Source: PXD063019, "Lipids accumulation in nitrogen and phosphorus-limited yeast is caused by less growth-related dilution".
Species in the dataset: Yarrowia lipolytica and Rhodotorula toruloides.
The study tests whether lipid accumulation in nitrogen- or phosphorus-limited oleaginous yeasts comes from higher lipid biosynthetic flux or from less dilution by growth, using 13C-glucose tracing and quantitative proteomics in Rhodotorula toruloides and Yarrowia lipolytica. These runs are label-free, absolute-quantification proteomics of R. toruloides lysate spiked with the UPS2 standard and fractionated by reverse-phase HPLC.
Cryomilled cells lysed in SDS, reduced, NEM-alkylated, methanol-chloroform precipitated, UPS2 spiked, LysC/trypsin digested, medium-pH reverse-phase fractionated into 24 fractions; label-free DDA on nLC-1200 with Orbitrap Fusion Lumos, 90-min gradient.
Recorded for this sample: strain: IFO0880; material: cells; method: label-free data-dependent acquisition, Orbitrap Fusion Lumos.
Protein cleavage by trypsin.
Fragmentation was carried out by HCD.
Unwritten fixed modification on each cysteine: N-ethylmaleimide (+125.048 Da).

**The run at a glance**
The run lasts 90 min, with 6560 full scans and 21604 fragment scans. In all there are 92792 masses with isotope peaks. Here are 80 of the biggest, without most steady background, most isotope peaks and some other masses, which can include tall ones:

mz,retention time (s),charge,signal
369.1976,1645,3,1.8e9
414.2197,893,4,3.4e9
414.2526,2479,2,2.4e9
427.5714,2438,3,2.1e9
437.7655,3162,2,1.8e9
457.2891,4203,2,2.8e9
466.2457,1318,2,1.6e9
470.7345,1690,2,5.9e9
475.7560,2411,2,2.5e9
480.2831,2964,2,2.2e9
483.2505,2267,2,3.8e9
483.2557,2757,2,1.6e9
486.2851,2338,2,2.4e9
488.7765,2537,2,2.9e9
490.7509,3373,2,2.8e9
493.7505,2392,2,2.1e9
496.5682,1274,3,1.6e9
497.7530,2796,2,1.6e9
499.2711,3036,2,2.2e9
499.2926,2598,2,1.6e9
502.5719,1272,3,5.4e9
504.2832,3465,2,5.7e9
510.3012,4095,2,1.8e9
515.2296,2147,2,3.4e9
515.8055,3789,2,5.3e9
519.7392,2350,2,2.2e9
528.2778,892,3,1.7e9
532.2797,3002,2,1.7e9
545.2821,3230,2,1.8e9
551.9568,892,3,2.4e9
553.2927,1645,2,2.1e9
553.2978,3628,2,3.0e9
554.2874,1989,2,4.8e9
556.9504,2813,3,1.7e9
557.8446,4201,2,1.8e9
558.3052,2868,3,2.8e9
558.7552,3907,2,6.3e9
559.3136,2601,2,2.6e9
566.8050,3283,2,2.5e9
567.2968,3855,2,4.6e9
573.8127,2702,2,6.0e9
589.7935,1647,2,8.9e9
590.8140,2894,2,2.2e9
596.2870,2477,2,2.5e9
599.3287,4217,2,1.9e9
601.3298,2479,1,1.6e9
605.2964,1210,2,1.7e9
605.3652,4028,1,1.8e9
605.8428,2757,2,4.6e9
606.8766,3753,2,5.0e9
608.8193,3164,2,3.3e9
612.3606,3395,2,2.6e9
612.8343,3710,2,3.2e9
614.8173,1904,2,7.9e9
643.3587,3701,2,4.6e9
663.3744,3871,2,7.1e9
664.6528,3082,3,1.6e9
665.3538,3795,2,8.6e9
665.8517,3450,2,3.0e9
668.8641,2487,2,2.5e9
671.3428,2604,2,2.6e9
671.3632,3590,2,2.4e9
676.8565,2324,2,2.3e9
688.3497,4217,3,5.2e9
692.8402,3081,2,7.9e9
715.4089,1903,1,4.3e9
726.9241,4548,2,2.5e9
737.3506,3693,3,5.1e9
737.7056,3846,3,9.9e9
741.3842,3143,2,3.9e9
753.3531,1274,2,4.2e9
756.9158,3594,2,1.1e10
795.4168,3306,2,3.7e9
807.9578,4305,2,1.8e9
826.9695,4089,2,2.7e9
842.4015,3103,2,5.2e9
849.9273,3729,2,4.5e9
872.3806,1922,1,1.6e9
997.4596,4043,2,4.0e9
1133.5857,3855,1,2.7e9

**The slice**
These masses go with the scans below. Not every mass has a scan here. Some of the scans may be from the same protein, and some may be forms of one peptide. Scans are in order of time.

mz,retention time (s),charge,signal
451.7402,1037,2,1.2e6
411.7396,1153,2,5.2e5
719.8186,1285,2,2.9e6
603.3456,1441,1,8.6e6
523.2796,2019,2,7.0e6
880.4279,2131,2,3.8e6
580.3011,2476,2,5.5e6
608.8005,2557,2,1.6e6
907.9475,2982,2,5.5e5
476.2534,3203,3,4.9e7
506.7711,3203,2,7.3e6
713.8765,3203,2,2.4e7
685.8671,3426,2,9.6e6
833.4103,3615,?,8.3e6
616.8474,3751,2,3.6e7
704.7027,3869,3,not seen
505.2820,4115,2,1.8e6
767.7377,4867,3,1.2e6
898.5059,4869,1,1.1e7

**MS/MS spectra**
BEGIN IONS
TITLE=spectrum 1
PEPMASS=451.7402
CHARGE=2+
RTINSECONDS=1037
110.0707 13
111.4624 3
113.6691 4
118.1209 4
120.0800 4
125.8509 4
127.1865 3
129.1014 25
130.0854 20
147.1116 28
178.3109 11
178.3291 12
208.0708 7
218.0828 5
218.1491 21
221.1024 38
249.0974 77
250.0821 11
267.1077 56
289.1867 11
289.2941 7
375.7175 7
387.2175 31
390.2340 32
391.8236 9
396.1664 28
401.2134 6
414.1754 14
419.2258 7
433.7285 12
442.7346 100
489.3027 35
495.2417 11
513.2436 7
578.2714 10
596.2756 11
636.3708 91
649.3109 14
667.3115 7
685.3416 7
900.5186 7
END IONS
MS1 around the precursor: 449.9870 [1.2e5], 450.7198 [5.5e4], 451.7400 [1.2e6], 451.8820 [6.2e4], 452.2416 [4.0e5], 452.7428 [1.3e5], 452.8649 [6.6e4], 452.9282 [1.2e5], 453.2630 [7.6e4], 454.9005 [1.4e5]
Matches:
#1 EHFVTAAK (99%)
From: P-loop containing nucleoside triphosphate hydrolase protein (FGENESH: predicted gene_1.562, A0A0K3CC16)
Peak identities: imm H 110.0707; imm F 120.0800; y(1)-H2O 129.1014; y(1)-NH3 130.0854; y(1) 147.1116; y(2) 218.1491; b(2)-H2O 249.0974; b(2) 267.1077; y(3) 289.1867; y(7)++ 387.2175; y(4) 390.2340; b(3)-H2O 396.1664; b(3) 414.1754; internal FVTA 419.2258; parent-H2O++ 442.7346; y(5) 489.3027; b(4) 513.2436; b(5)-H2O 596.2756; y(6) 636.3708; b(6)-H2O 667.3115

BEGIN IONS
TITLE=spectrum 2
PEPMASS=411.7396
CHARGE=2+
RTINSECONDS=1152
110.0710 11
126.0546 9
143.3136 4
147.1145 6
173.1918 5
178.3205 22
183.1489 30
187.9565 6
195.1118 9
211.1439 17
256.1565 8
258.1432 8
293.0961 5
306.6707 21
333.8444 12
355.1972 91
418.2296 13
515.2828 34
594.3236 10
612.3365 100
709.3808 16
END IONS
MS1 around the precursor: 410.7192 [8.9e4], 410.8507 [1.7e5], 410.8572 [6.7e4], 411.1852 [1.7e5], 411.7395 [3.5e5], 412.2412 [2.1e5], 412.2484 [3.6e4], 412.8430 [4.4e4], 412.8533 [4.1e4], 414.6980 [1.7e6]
Matches:
#1 IPPPPSSK (99%)
From: Amino-acid acetyltransferase, mitochondrial (FGENESH: predicted gene_8.498, A0A0K3CJG3)
Peak identities: y(1) 147.1145; a(2) 183.1489; internal PP 195.1118; b(2) 211.1439; y(5)++ 258.1432; y(6)++ 306.6707; y(7)++ 355.1972; y(4) 418.2296; y(5) 515.2828; y(6)-H2O 594.3236; y(6) 612.3365; y(7) 709.3808

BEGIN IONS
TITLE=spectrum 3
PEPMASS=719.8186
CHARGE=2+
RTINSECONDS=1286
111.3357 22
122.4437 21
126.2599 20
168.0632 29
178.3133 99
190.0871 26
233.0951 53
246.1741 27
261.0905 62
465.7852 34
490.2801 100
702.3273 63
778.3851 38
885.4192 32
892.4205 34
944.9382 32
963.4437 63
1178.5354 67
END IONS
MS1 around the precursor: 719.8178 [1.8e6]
Matches:
#1 MESQANGLEQGM(+15.99)K (90%)
From: P-loop containing nucleoside triphosphate hydrolase protein (FGENESH: predicted gene_1.562, A0A0K3CC16)
Peak identities: a(2) 233.0951; b(2) 261.0905; y(7) 778.3851; y(8) 892.4205; y(9) 963.4437; y(11) 1178.5354

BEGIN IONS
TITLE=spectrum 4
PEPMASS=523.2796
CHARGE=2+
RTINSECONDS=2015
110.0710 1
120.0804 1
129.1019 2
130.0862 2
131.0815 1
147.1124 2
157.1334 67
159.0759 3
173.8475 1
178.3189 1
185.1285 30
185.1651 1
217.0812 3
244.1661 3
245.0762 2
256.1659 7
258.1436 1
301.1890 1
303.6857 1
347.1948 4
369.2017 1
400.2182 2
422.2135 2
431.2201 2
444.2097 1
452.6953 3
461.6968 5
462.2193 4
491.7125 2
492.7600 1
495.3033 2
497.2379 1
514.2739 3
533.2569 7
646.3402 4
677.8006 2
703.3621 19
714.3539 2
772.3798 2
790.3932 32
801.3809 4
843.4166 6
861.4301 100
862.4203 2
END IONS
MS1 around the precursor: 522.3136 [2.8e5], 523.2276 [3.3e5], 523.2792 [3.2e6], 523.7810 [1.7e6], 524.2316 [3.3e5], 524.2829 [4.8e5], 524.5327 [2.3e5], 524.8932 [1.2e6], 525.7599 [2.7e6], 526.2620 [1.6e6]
Matches:
#1 AIASGLADAEK (99%)
From: Amino-acid acetyltransferase, mitochondrial (FGENESH: predicted gene_8.498, A0A0K3CJG3)
Peak identities: y(1)-H2O 129.1019; y(1)-NH3 130.0862; internal AS-CO 131.0815; y(1) 147.1124; a(2) 157.1334; internal AS 159.0759; b(2) 185.1285; b(3) 256.1659; y(2)-H2O 258.1436; y(3) 347.1948; b(5) 400.2182; y(9)-H2O++ 422.2135; y(9)++ 431.2201; y(4)-H2O 444.2097; y(4) 462.2193; parent-H2O++ 514.2739; y(5) 533.2569; y(6) 646.3402; y(7) 703.3621; y(8)-H2O 772.3798; y(8) 790.3932; y(9)-H2O 843.4166; y(9) 861.4301

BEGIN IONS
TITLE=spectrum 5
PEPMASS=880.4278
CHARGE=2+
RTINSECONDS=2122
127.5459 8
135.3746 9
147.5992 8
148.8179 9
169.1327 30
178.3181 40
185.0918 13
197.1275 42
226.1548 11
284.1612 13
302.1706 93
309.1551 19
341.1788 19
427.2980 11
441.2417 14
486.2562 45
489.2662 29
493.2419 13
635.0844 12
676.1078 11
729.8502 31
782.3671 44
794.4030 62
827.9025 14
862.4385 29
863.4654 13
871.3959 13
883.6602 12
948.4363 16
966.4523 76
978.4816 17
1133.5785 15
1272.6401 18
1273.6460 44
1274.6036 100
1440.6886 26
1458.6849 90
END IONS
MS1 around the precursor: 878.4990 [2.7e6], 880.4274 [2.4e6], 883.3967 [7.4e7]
Matches:
#1 KPDPSEQPSPPNPSPVS (90%)
From: Proteophosphoglycan ppg4 (FGENESH: predicted gene_2.624, A0A0K3C7B6)
Peak identities: internal PV-CO 169.1327; internal PS 185.0918; internal PV 197.1275; b(2) 226.1548; y(3)-H2O 284.1612; y(3) 302.1706; internal PPN 309.1551; b(3) 341.1788; y(5) 486.2562; internal PSPPN 493.2419; b(14)++ 729.8502; b(7) 782.3671; y(8) 794.4030; b(16)++ 827.9025; b(9)-H2O 948.4363; b(9) 966.4523; y(10) 978.4816; b(12) 1274.6036; b(14) 1458.6849

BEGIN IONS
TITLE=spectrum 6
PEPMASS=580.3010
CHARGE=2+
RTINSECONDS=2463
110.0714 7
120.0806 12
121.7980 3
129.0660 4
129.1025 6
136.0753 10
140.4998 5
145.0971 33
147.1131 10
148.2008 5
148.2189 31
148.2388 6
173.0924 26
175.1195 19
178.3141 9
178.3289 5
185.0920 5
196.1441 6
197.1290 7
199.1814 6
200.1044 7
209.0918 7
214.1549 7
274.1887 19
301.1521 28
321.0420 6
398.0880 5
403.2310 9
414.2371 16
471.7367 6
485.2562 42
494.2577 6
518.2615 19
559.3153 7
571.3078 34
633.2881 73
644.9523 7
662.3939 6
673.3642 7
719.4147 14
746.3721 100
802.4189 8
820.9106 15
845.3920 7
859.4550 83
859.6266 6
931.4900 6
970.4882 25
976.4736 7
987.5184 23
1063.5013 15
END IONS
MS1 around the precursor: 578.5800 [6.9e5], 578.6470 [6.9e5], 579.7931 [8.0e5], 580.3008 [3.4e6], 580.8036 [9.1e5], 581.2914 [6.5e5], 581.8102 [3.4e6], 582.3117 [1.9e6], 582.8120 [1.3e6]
Matches:
#1 TAQLIDDEVR (99%)
From: Proteophosphoglycan ppg4 (FGENESH: predicted gene_2.624, A0A0K3C7B6)
Peak identities: a(2) 145.0971; b(2) 173.0924; y(1) 175.1195; internal AQ 200.1044; y(2) 274.1887; b(3) 301.1521; y(3) 403.2310; b(4) 414.2371; y(8)-H2O++ 485.2562; y(8)++ 494.2577; y(4) 518.2615; y(5) 633.2881; y(6) 746.3721; y(7) 859.4550; y(8)-NH3 970.4882; y(8) 987.5184

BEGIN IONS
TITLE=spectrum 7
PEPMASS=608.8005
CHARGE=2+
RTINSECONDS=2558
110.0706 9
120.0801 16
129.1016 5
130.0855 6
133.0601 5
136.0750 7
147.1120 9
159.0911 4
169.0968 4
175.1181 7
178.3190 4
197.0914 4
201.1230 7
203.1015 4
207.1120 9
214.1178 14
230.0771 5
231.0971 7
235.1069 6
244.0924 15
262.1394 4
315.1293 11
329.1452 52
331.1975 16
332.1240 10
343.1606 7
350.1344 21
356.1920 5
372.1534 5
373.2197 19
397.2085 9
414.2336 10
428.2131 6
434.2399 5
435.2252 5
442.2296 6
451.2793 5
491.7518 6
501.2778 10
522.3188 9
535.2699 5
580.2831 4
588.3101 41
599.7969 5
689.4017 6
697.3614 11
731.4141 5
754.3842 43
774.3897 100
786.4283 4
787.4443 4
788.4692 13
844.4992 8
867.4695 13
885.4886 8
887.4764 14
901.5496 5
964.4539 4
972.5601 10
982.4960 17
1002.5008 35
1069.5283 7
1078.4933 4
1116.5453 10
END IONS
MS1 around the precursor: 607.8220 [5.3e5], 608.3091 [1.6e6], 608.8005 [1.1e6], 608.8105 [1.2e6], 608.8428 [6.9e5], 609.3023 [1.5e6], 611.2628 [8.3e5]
Matches:
#1 FSDIGGQEHVK (99%)
From: P-loop containing nucleoside triphosphate hydrolase protein (FGENESH: predicted gene_1.562, A0A0K3CC16)
Peak identities: imm H 110.0706; imm F 120.0801; y(1)-H2O 129.1016; y(1)-NH3 130.0855; y(1) 147.1120; a(2) 207.1120; b(2) 235.1069; internal GQE 315.1293; b(3)-H2O 332.1240; internal DIGG 343.1606; b(3) 350.1344; internal IGGQ 356.1920; internal GGQE 372.1534; y(8)++ 434.2399; y(9)++ 491.7518; y(10)++ 535.2699; parent-H2O++ 599.7969; y(6) 697.3614; y(7) 754.3842; y(8) 867.4695; y(9) 982.4960; y(10) 1069.5283

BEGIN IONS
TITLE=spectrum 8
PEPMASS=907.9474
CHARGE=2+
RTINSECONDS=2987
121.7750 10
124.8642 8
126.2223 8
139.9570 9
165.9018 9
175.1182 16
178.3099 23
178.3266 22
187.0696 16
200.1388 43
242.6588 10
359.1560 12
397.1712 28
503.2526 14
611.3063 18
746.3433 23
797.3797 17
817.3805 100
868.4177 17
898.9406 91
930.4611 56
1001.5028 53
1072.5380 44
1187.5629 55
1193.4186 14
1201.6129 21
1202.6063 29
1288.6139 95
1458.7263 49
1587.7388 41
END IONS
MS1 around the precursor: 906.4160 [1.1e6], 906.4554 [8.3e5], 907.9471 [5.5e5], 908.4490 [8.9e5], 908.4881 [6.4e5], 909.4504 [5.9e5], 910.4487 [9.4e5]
Matches:
#1 QVEGLTDAAIAQDEAQR (99%)
From: Cwf18 pre-mRNA splicing factor-domain containing protein (FGENESH: predicted gene_7.186, A0A0K3CHC8)
Peak identities: y(1) 175.1182; internal EG 187.0696; a(2) 200.1388; internal TDAA 359.1560; b(4)-NH3 397.1712; y(4) 503.2526; b(6)-NH3 611.3063; y(6) 746.3433; y(7) 817.3805; parent-H2O++ 898.9406; y(8) 930.4611; y(9) 1001.5028; y(10) 1072.5380; y(11) 1187.5629; y(12) 1288.6139; y(14) 1458.7263

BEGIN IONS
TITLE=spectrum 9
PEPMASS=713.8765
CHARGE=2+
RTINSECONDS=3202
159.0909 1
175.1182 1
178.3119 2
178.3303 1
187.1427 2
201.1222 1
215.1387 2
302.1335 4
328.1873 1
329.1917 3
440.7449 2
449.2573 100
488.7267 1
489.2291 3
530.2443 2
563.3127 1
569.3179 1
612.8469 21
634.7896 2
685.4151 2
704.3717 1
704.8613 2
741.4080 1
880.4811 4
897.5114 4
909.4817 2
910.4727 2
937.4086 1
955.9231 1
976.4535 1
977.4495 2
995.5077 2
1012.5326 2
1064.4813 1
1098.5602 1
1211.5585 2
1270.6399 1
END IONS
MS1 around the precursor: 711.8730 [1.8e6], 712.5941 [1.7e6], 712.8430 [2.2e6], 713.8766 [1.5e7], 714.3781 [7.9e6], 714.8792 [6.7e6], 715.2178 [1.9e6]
Matches:
#1 SDVLDPALMRPGR (99%)
From: Proteophosphoglycan ppg4 (FGENESH: predicted gene_2.624, A0A0K3C7B6)
Peak identities: y(1) 175.1182; b(3) 302.1335; internal DVL 328.1873; y(3) 329.1917; y(8)-NH3++ 440.7449; y(8)++ 449.2573; b(5) 530.2443; y(10)++ 563.3127; internal PALMR 569.3179; y(11)++ 612.8469; y(8)-NH3 880.4811; y(8) 897.5114; y(9)-NH3 995.5077; y(9) 1012.5326; b(10) 1098.5602

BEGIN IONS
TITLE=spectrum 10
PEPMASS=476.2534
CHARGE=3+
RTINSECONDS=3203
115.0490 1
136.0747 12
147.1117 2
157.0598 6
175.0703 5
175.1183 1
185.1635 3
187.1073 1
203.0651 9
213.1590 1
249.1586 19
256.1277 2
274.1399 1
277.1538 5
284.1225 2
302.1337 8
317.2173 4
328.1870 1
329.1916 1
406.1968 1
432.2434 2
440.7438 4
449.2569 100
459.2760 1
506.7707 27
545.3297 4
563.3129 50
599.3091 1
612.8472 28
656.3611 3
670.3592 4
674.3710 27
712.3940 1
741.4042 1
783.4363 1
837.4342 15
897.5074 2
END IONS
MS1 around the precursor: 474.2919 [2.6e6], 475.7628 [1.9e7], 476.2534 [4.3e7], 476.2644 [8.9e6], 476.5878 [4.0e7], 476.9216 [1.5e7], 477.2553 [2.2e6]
The same neutral mass as scan 9, in a different charge state and at about the same time. The peaks in common include scan 9's b(3), y(1), y(3), y(8), y(8)++, y(10)++ and y(11)++.
Matches:
#1 SDVLDPALMRPGR (99%)
From: Proteophosphoglycan ppg4 (FGENESH: predicted gene_2.624, A0A0K3C7B6)
Peak identities: a(2) 175.0703; y(1) 175.1183; internal VL-CO 185.1635; b(2) 203.0651; internal VL 213.1590; a(3) 274.1399; b(3)-H2O 284.1225; b(3) 302.1337; internal DVL 328.1870; y(3) 329.1916; y(8)-NH3++ 440.7438; y(8)++ 449.2569; y(9)++ 506.7707; y(10)++ 563.3129; y(5)-NH3 599.3091; y(11)++ 612.8472; y(12)++ 670.3592; y(6)-NH3 712.3940; y(8) 897.5074

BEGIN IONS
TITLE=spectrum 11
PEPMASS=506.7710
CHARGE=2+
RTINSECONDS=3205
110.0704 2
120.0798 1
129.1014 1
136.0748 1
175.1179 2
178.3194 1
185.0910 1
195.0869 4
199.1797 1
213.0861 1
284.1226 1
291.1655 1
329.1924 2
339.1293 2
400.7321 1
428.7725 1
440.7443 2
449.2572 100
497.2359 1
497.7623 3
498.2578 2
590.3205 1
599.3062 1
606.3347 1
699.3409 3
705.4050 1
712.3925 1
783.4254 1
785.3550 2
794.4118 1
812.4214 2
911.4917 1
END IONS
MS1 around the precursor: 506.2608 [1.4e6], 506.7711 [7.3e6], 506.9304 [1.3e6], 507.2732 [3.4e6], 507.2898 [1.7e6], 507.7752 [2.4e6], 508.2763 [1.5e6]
Compared with scan 10, the neutral mass is about 414.21 Da lighter. The two peak together, so the shorter may have broken off the longer in the ion source. Recurring here: scan 10's y(1), y(3) and y(8)++.
Matches:
#1 DPALMRPGR (99%)
From: Proteophosphoglycan ppg4 (FGENESH: predicted gene_2.624, A0A0K3C7B6)
Peak identities: y(1) 175.1179; a(2) 185.0910; b(2) 213.0861; b(3) 284.1226; y(3) 329.1924; y(7)++ 400.7321; y(8)-NH3++ 440.7443; y(8)++ 449.2572; parent-H2O++ 497.7623; parent-NH3++ 498.2578; y(5)-NH3 599.3062; y(6)-NH3 712.3925; y(7)-NH3 783.4254

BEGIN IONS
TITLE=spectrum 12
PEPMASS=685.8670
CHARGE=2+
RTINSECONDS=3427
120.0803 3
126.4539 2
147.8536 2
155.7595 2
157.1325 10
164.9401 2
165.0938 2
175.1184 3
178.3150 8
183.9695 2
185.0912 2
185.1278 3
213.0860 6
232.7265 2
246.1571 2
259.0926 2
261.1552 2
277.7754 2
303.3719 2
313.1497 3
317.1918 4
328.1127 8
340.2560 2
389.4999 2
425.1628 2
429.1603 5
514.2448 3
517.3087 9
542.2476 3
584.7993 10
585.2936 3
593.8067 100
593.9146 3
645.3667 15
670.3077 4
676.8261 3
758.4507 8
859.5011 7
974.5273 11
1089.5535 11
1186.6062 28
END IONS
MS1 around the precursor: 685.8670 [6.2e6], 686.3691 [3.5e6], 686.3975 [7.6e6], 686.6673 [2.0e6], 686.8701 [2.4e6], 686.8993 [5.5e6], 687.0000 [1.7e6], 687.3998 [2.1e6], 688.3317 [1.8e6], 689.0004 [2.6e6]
Matches:
#1 AIPDDTLQSIAAR (99%)
From: P-loop containing nucleoside triphosphate hydrolase protein (FGENESH: predicted gene_1.562, A0A0K3CC16)
Peak identities: a(2) 157.1325; y(1) 175.1184; internal PD-CO 185.0912; b(2) 185.1278; internal PD 213.0860; y(2) 246.1571; y(3) 317.1918; internal PDD 328.1127; internal PDDT 429.1603; y(5) 517.3087; internal PDDTL 542.2476; y(11)-H2O++ 584.7993; y(11)-NH3++ 585.2936; y(11)++ 593.8067; y(6) 645.3667; internal PDDTLQ 670.3077; y(7) 758.4507; y(8) 859.5011; y(9) 974.5273; y(10) 1089.5535; y(11) 1186.6062

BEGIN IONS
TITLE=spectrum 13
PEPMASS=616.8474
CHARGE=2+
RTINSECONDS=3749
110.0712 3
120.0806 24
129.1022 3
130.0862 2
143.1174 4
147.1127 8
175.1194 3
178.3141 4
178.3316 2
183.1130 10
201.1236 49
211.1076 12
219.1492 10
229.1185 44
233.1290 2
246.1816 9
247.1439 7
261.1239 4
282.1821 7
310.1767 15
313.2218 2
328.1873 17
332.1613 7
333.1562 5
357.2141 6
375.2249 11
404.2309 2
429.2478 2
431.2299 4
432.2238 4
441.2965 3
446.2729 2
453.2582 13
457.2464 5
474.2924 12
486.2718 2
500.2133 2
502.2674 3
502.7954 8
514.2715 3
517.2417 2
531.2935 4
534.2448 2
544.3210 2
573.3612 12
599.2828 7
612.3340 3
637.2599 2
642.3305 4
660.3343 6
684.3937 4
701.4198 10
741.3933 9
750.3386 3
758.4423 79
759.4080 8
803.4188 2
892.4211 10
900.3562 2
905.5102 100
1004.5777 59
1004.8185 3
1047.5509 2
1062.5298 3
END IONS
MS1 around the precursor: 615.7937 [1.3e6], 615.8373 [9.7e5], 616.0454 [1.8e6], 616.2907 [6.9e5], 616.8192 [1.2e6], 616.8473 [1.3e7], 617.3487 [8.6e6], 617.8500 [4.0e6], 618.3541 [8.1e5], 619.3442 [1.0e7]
Matches:
#1 EVVFGQVVEVK (99%)
From: BY PROTMAP: gi|342320670|gb|EGU12609.1| Proteophosphoglycan ppg4 [Rhodotorula glutinis ATCC 204091] (FGENESH: predicted gene_1.681, A0A0K3C8L8)
Peak identities: imm F 120.0806; y(1)-H2O 129.1022; y(1)-NH3 130.0862; y(1) 147.1127; a(2) 201.1236; b(2)-H2O 211.1076; internal VF-CO 219.1492; b(2) 229.1185; y(2) 246.1816; internal VF 247.1439; b(3)-H2O 310.1767; b(3) 328.1873; internal FGQ 333.1562; y(3)-H2O 357.2141; y(3) 375.2249; internal VFGQ 432.2238; y(8)++ 453.2582; b(4)-H2O 457.2464; y(4) 474.2924; y(9)++ 502.7954; b(5)-H2O 514.2715; y(5) 573.3612; b(6)-H2O 642.3305; b(6) 660.3343; y(6)-NH3 684.3937; y(6) 701.4198; b(7)-H2O 741.3933; y(7) 758.4423; b(7) 759.4080; y(8) 905.5102; y(9) 1004.5777

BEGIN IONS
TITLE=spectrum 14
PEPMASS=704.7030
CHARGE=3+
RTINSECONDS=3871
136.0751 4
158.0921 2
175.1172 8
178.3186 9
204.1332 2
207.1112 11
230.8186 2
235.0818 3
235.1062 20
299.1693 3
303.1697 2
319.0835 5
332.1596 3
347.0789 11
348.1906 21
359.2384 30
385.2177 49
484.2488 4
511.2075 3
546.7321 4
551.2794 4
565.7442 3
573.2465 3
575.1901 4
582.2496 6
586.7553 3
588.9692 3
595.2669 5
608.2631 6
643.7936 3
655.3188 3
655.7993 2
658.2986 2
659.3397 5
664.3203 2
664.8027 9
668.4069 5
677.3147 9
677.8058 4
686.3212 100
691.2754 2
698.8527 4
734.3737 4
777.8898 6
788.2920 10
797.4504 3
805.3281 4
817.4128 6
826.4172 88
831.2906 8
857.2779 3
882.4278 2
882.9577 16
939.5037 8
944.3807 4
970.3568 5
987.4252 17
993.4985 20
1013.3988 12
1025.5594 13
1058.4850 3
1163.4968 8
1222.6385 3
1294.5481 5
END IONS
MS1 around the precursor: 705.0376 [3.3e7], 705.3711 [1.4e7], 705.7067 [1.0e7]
Matches:
#1 AYLLPSASSTKPDFTTLSGR (90%)
From: BY PROTMAP: gi|342320670|gb|EGU12609.1| Proteophosphoglycan ppg4 [Rhodotorula glutinis ATCC 204091] (FGENESH: predicted gene_1.681, A0A0K3C8L8)
Peak identities: imm Y 136.0751; y(1)-NH3 158.0921; y(1) 175.1172; a(2) 207.1112; b(2) 235.1062; b(3) 348.1906; y(13)++ 698.8527; y(14)++ 734.3737; y(15)++ 777.8898; y(16)-H2O++ 817.4128; y(16)++ 826.4172; y(17)++ 882.9577; y(18)++ 939.5037; y(9) 993.4985; y(11) 1222.6385

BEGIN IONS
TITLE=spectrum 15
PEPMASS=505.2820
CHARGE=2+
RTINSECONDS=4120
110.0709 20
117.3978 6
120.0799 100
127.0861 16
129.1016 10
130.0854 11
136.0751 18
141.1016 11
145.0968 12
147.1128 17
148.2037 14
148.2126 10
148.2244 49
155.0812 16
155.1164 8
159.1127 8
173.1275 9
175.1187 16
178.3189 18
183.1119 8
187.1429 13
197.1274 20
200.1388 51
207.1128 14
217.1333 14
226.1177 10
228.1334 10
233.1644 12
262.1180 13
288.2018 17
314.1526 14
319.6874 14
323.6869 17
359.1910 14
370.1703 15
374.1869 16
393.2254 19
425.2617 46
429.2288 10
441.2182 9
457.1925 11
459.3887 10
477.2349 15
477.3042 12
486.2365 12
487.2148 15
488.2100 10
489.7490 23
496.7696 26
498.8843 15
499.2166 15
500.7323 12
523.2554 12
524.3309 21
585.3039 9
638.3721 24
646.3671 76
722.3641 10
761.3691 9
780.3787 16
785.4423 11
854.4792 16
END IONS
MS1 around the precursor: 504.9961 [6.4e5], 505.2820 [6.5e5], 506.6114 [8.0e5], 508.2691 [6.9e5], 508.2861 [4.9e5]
Matches:
#1 (-17.03)-QIFNVHLR (99%)
From: Proteophosphoglycan ppg4 (FGENESH: predicted gene_2.624, A0A0K3C7B6)
Peak identities: imm H 110.0709; imm F 120.0799; y(1) 175.1187; a(2) 197.1274; b(2)-H2O 207.1128; y(2) 288.2018; y(5)++ 319.6874; y(6)++ 393.2254; y(3) 425.2617; b(4) 486.2365; parent-NH3++ 496.7696; y(4) 524.3309; b(5) 585.3039; y(5) 638.3721; b(6) 722.3641; y(6) 785.4423

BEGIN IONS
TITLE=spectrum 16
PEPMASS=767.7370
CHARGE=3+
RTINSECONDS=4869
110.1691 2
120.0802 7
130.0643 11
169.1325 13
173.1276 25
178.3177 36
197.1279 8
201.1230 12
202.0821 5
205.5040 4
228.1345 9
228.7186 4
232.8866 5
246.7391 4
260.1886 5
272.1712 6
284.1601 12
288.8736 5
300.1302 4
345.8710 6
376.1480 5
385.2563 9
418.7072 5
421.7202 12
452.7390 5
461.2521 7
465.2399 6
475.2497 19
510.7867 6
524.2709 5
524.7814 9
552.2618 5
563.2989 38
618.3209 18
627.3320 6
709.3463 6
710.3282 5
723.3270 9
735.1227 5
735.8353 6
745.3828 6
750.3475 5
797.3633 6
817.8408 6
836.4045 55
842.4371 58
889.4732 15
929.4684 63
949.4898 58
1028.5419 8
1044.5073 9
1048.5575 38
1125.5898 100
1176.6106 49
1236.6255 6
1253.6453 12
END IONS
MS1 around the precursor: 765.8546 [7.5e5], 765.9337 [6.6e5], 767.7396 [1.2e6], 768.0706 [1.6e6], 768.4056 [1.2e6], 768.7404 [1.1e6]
Matches:
#1 DLHWGNILVQPVSPSSADIPR (99%)
From: non-specific serine/threonine protein kinase (FGENESH: predicted gene_9.438, A0A0K3CPX1)
Peak identities: internal PV-CO 169.1325; internal PV 197.1279; a(2) 201.1230; internal NI 228.1345; y(2) 272.1712; internal PVS 284.1601; y(3) 385.2563; b(7)++ 418.7072; y(8)++ 421.7202; y(9)++ 465.2399; b(8)++ 475.2497; b(9)++ 524.7814; b(4) 552.2618; y(11)++ 563.2989; y(12)-H2O++ 618.3209; y(12)++ 627.3320; b(6) 723.3270; y(7) 745.3828; b(7) 836.4045; y(8) 842.4371; y(9) 929.4684; b(8) 949.4898; y(10) 1028.5419; b(9) 1048.5575; y(11) 1125.5898; b(10) 1176.6106; y(12)-NH3 1236.6255; y(12) 1253.6453

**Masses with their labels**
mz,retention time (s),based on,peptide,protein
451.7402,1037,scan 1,EHFVTAAK,P-loop containing nucleoside triphosphate hydrolase protein (A0A0K3CC16)
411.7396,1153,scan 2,IPPPPSSK,"Amino-acid acetyltransferase, mitochondrial (A0A0K3CJG3)"
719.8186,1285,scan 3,MESQANGLEQGM(+15.99)K,P-loop containing nucleoside triphosphate hydrolase protein (A0A0K3CC16)
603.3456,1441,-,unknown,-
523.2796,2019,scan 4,AIASGLADAEK,"Amino-acid acetyltransferase, mitochondrial (A0A0K3CJG3)"
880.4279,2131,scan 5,KPDPSEQPSPPNPSPVS,Proteophosphoglycan ppg4 (A0A0K3C7B6)
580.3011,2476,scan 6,TAQLIDDEVR,Proteophosphoglycan ppg4 (A0A0K3C7B6)
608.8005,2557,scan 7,FSDIGGQEHVK,P-loop containing nucleoside triphosphate hydrolase protein (A0A0K3CC16)
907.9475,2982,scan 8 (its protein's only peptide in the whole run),QVEGLTDAAIAQDEAQR,Cwf18 pre-mRNA splicing factor-domain containing protein (A0A0K3CHC8) (rests on one peptide)
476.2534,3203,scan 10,SDVLDPALMRPGR,Proteophosphoglycan ppg4 (A0A0K3C7B6)
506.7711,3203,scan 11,DPALMRPGR,Proteophosphoglycan ppg4 (A0A0K3C7B6)
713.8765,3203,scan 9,SDVLDPALMRPGR,Proteophosphoglycan ppg4 (A0A0K3C7B6)
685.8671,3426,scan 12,AIPDDTLQSIAAR,P-loop containing nucleoside triphosphate hydrolase protein (A0A0K3CC16)
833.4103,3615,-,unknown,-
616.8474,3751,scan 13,EVVFGQVVEVK,BY PROTMAP: gi|342320670|gb|EGU12609.1| Proteophosphoglycan ppg4 [Rhodotorula glutinis ATCC 204091] (A0A0K3C8L8)
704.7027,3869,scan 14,AYLLPSASSTKPDFTTLSGR,BY PROTMAP: gi|342320670|gb|EGU12609.1| Proteophosphoglycan ppg4 [Rhodotorula glutinis ATCC 204091] (A0A0K3C8L8)
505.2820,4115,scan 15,(-17.03)-QIFNVHLR,Proteophosphoglycan ppg4 (A0A0K3C7B6)
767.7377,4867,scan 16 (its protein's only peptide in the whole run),DLHWGNILVQPVSPSSADIPR,non-specific serine/threonine protein kinase (A0A0K3CPX1) (rests on one peptide)
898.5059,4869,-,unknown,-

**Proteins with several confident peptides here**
- Scans 1, 3, 7 and 12: 4 peptides of P-loop containing nucleoside triphosphate hydrolase protein (FGENESH: predicted gene_1.562, A0A0K3CC16). These scans cover residues 74-86, 492-504, 574-584 and 808-815 of its 841 residues.
- Scans 2 and 4: 2 peptides of Amino-acid acetyltransferase, mitochondrial (FGENESH: predicted gene_8.498, A0A0K3CJG3). These scans cover residues 335-345 and 639-646 of its 963 residues.
- Scans 5, 6, 9, 10, 11 and 15: 5 peptides of Proteophosphoglycan ppg4 (FGENESH: predicted gene_2.624, A0A0K3C7B6). These scans cover residues 136-152, 486-498, 515-522 and 842-851 of its 955 residues.
- Scans 13 and 14: 2 peptides of BY PROTMAP: gi|342320670|gb|EGU12609.1| Proteophosphoglycan ppg4 [Rhodotorula glutinis ATCC 204091] (FGENESH: predicted gene_1.681, A0A0K3C8L8). These scans cover residues 1016-1035 and 1097-1107 of its 1120 residues.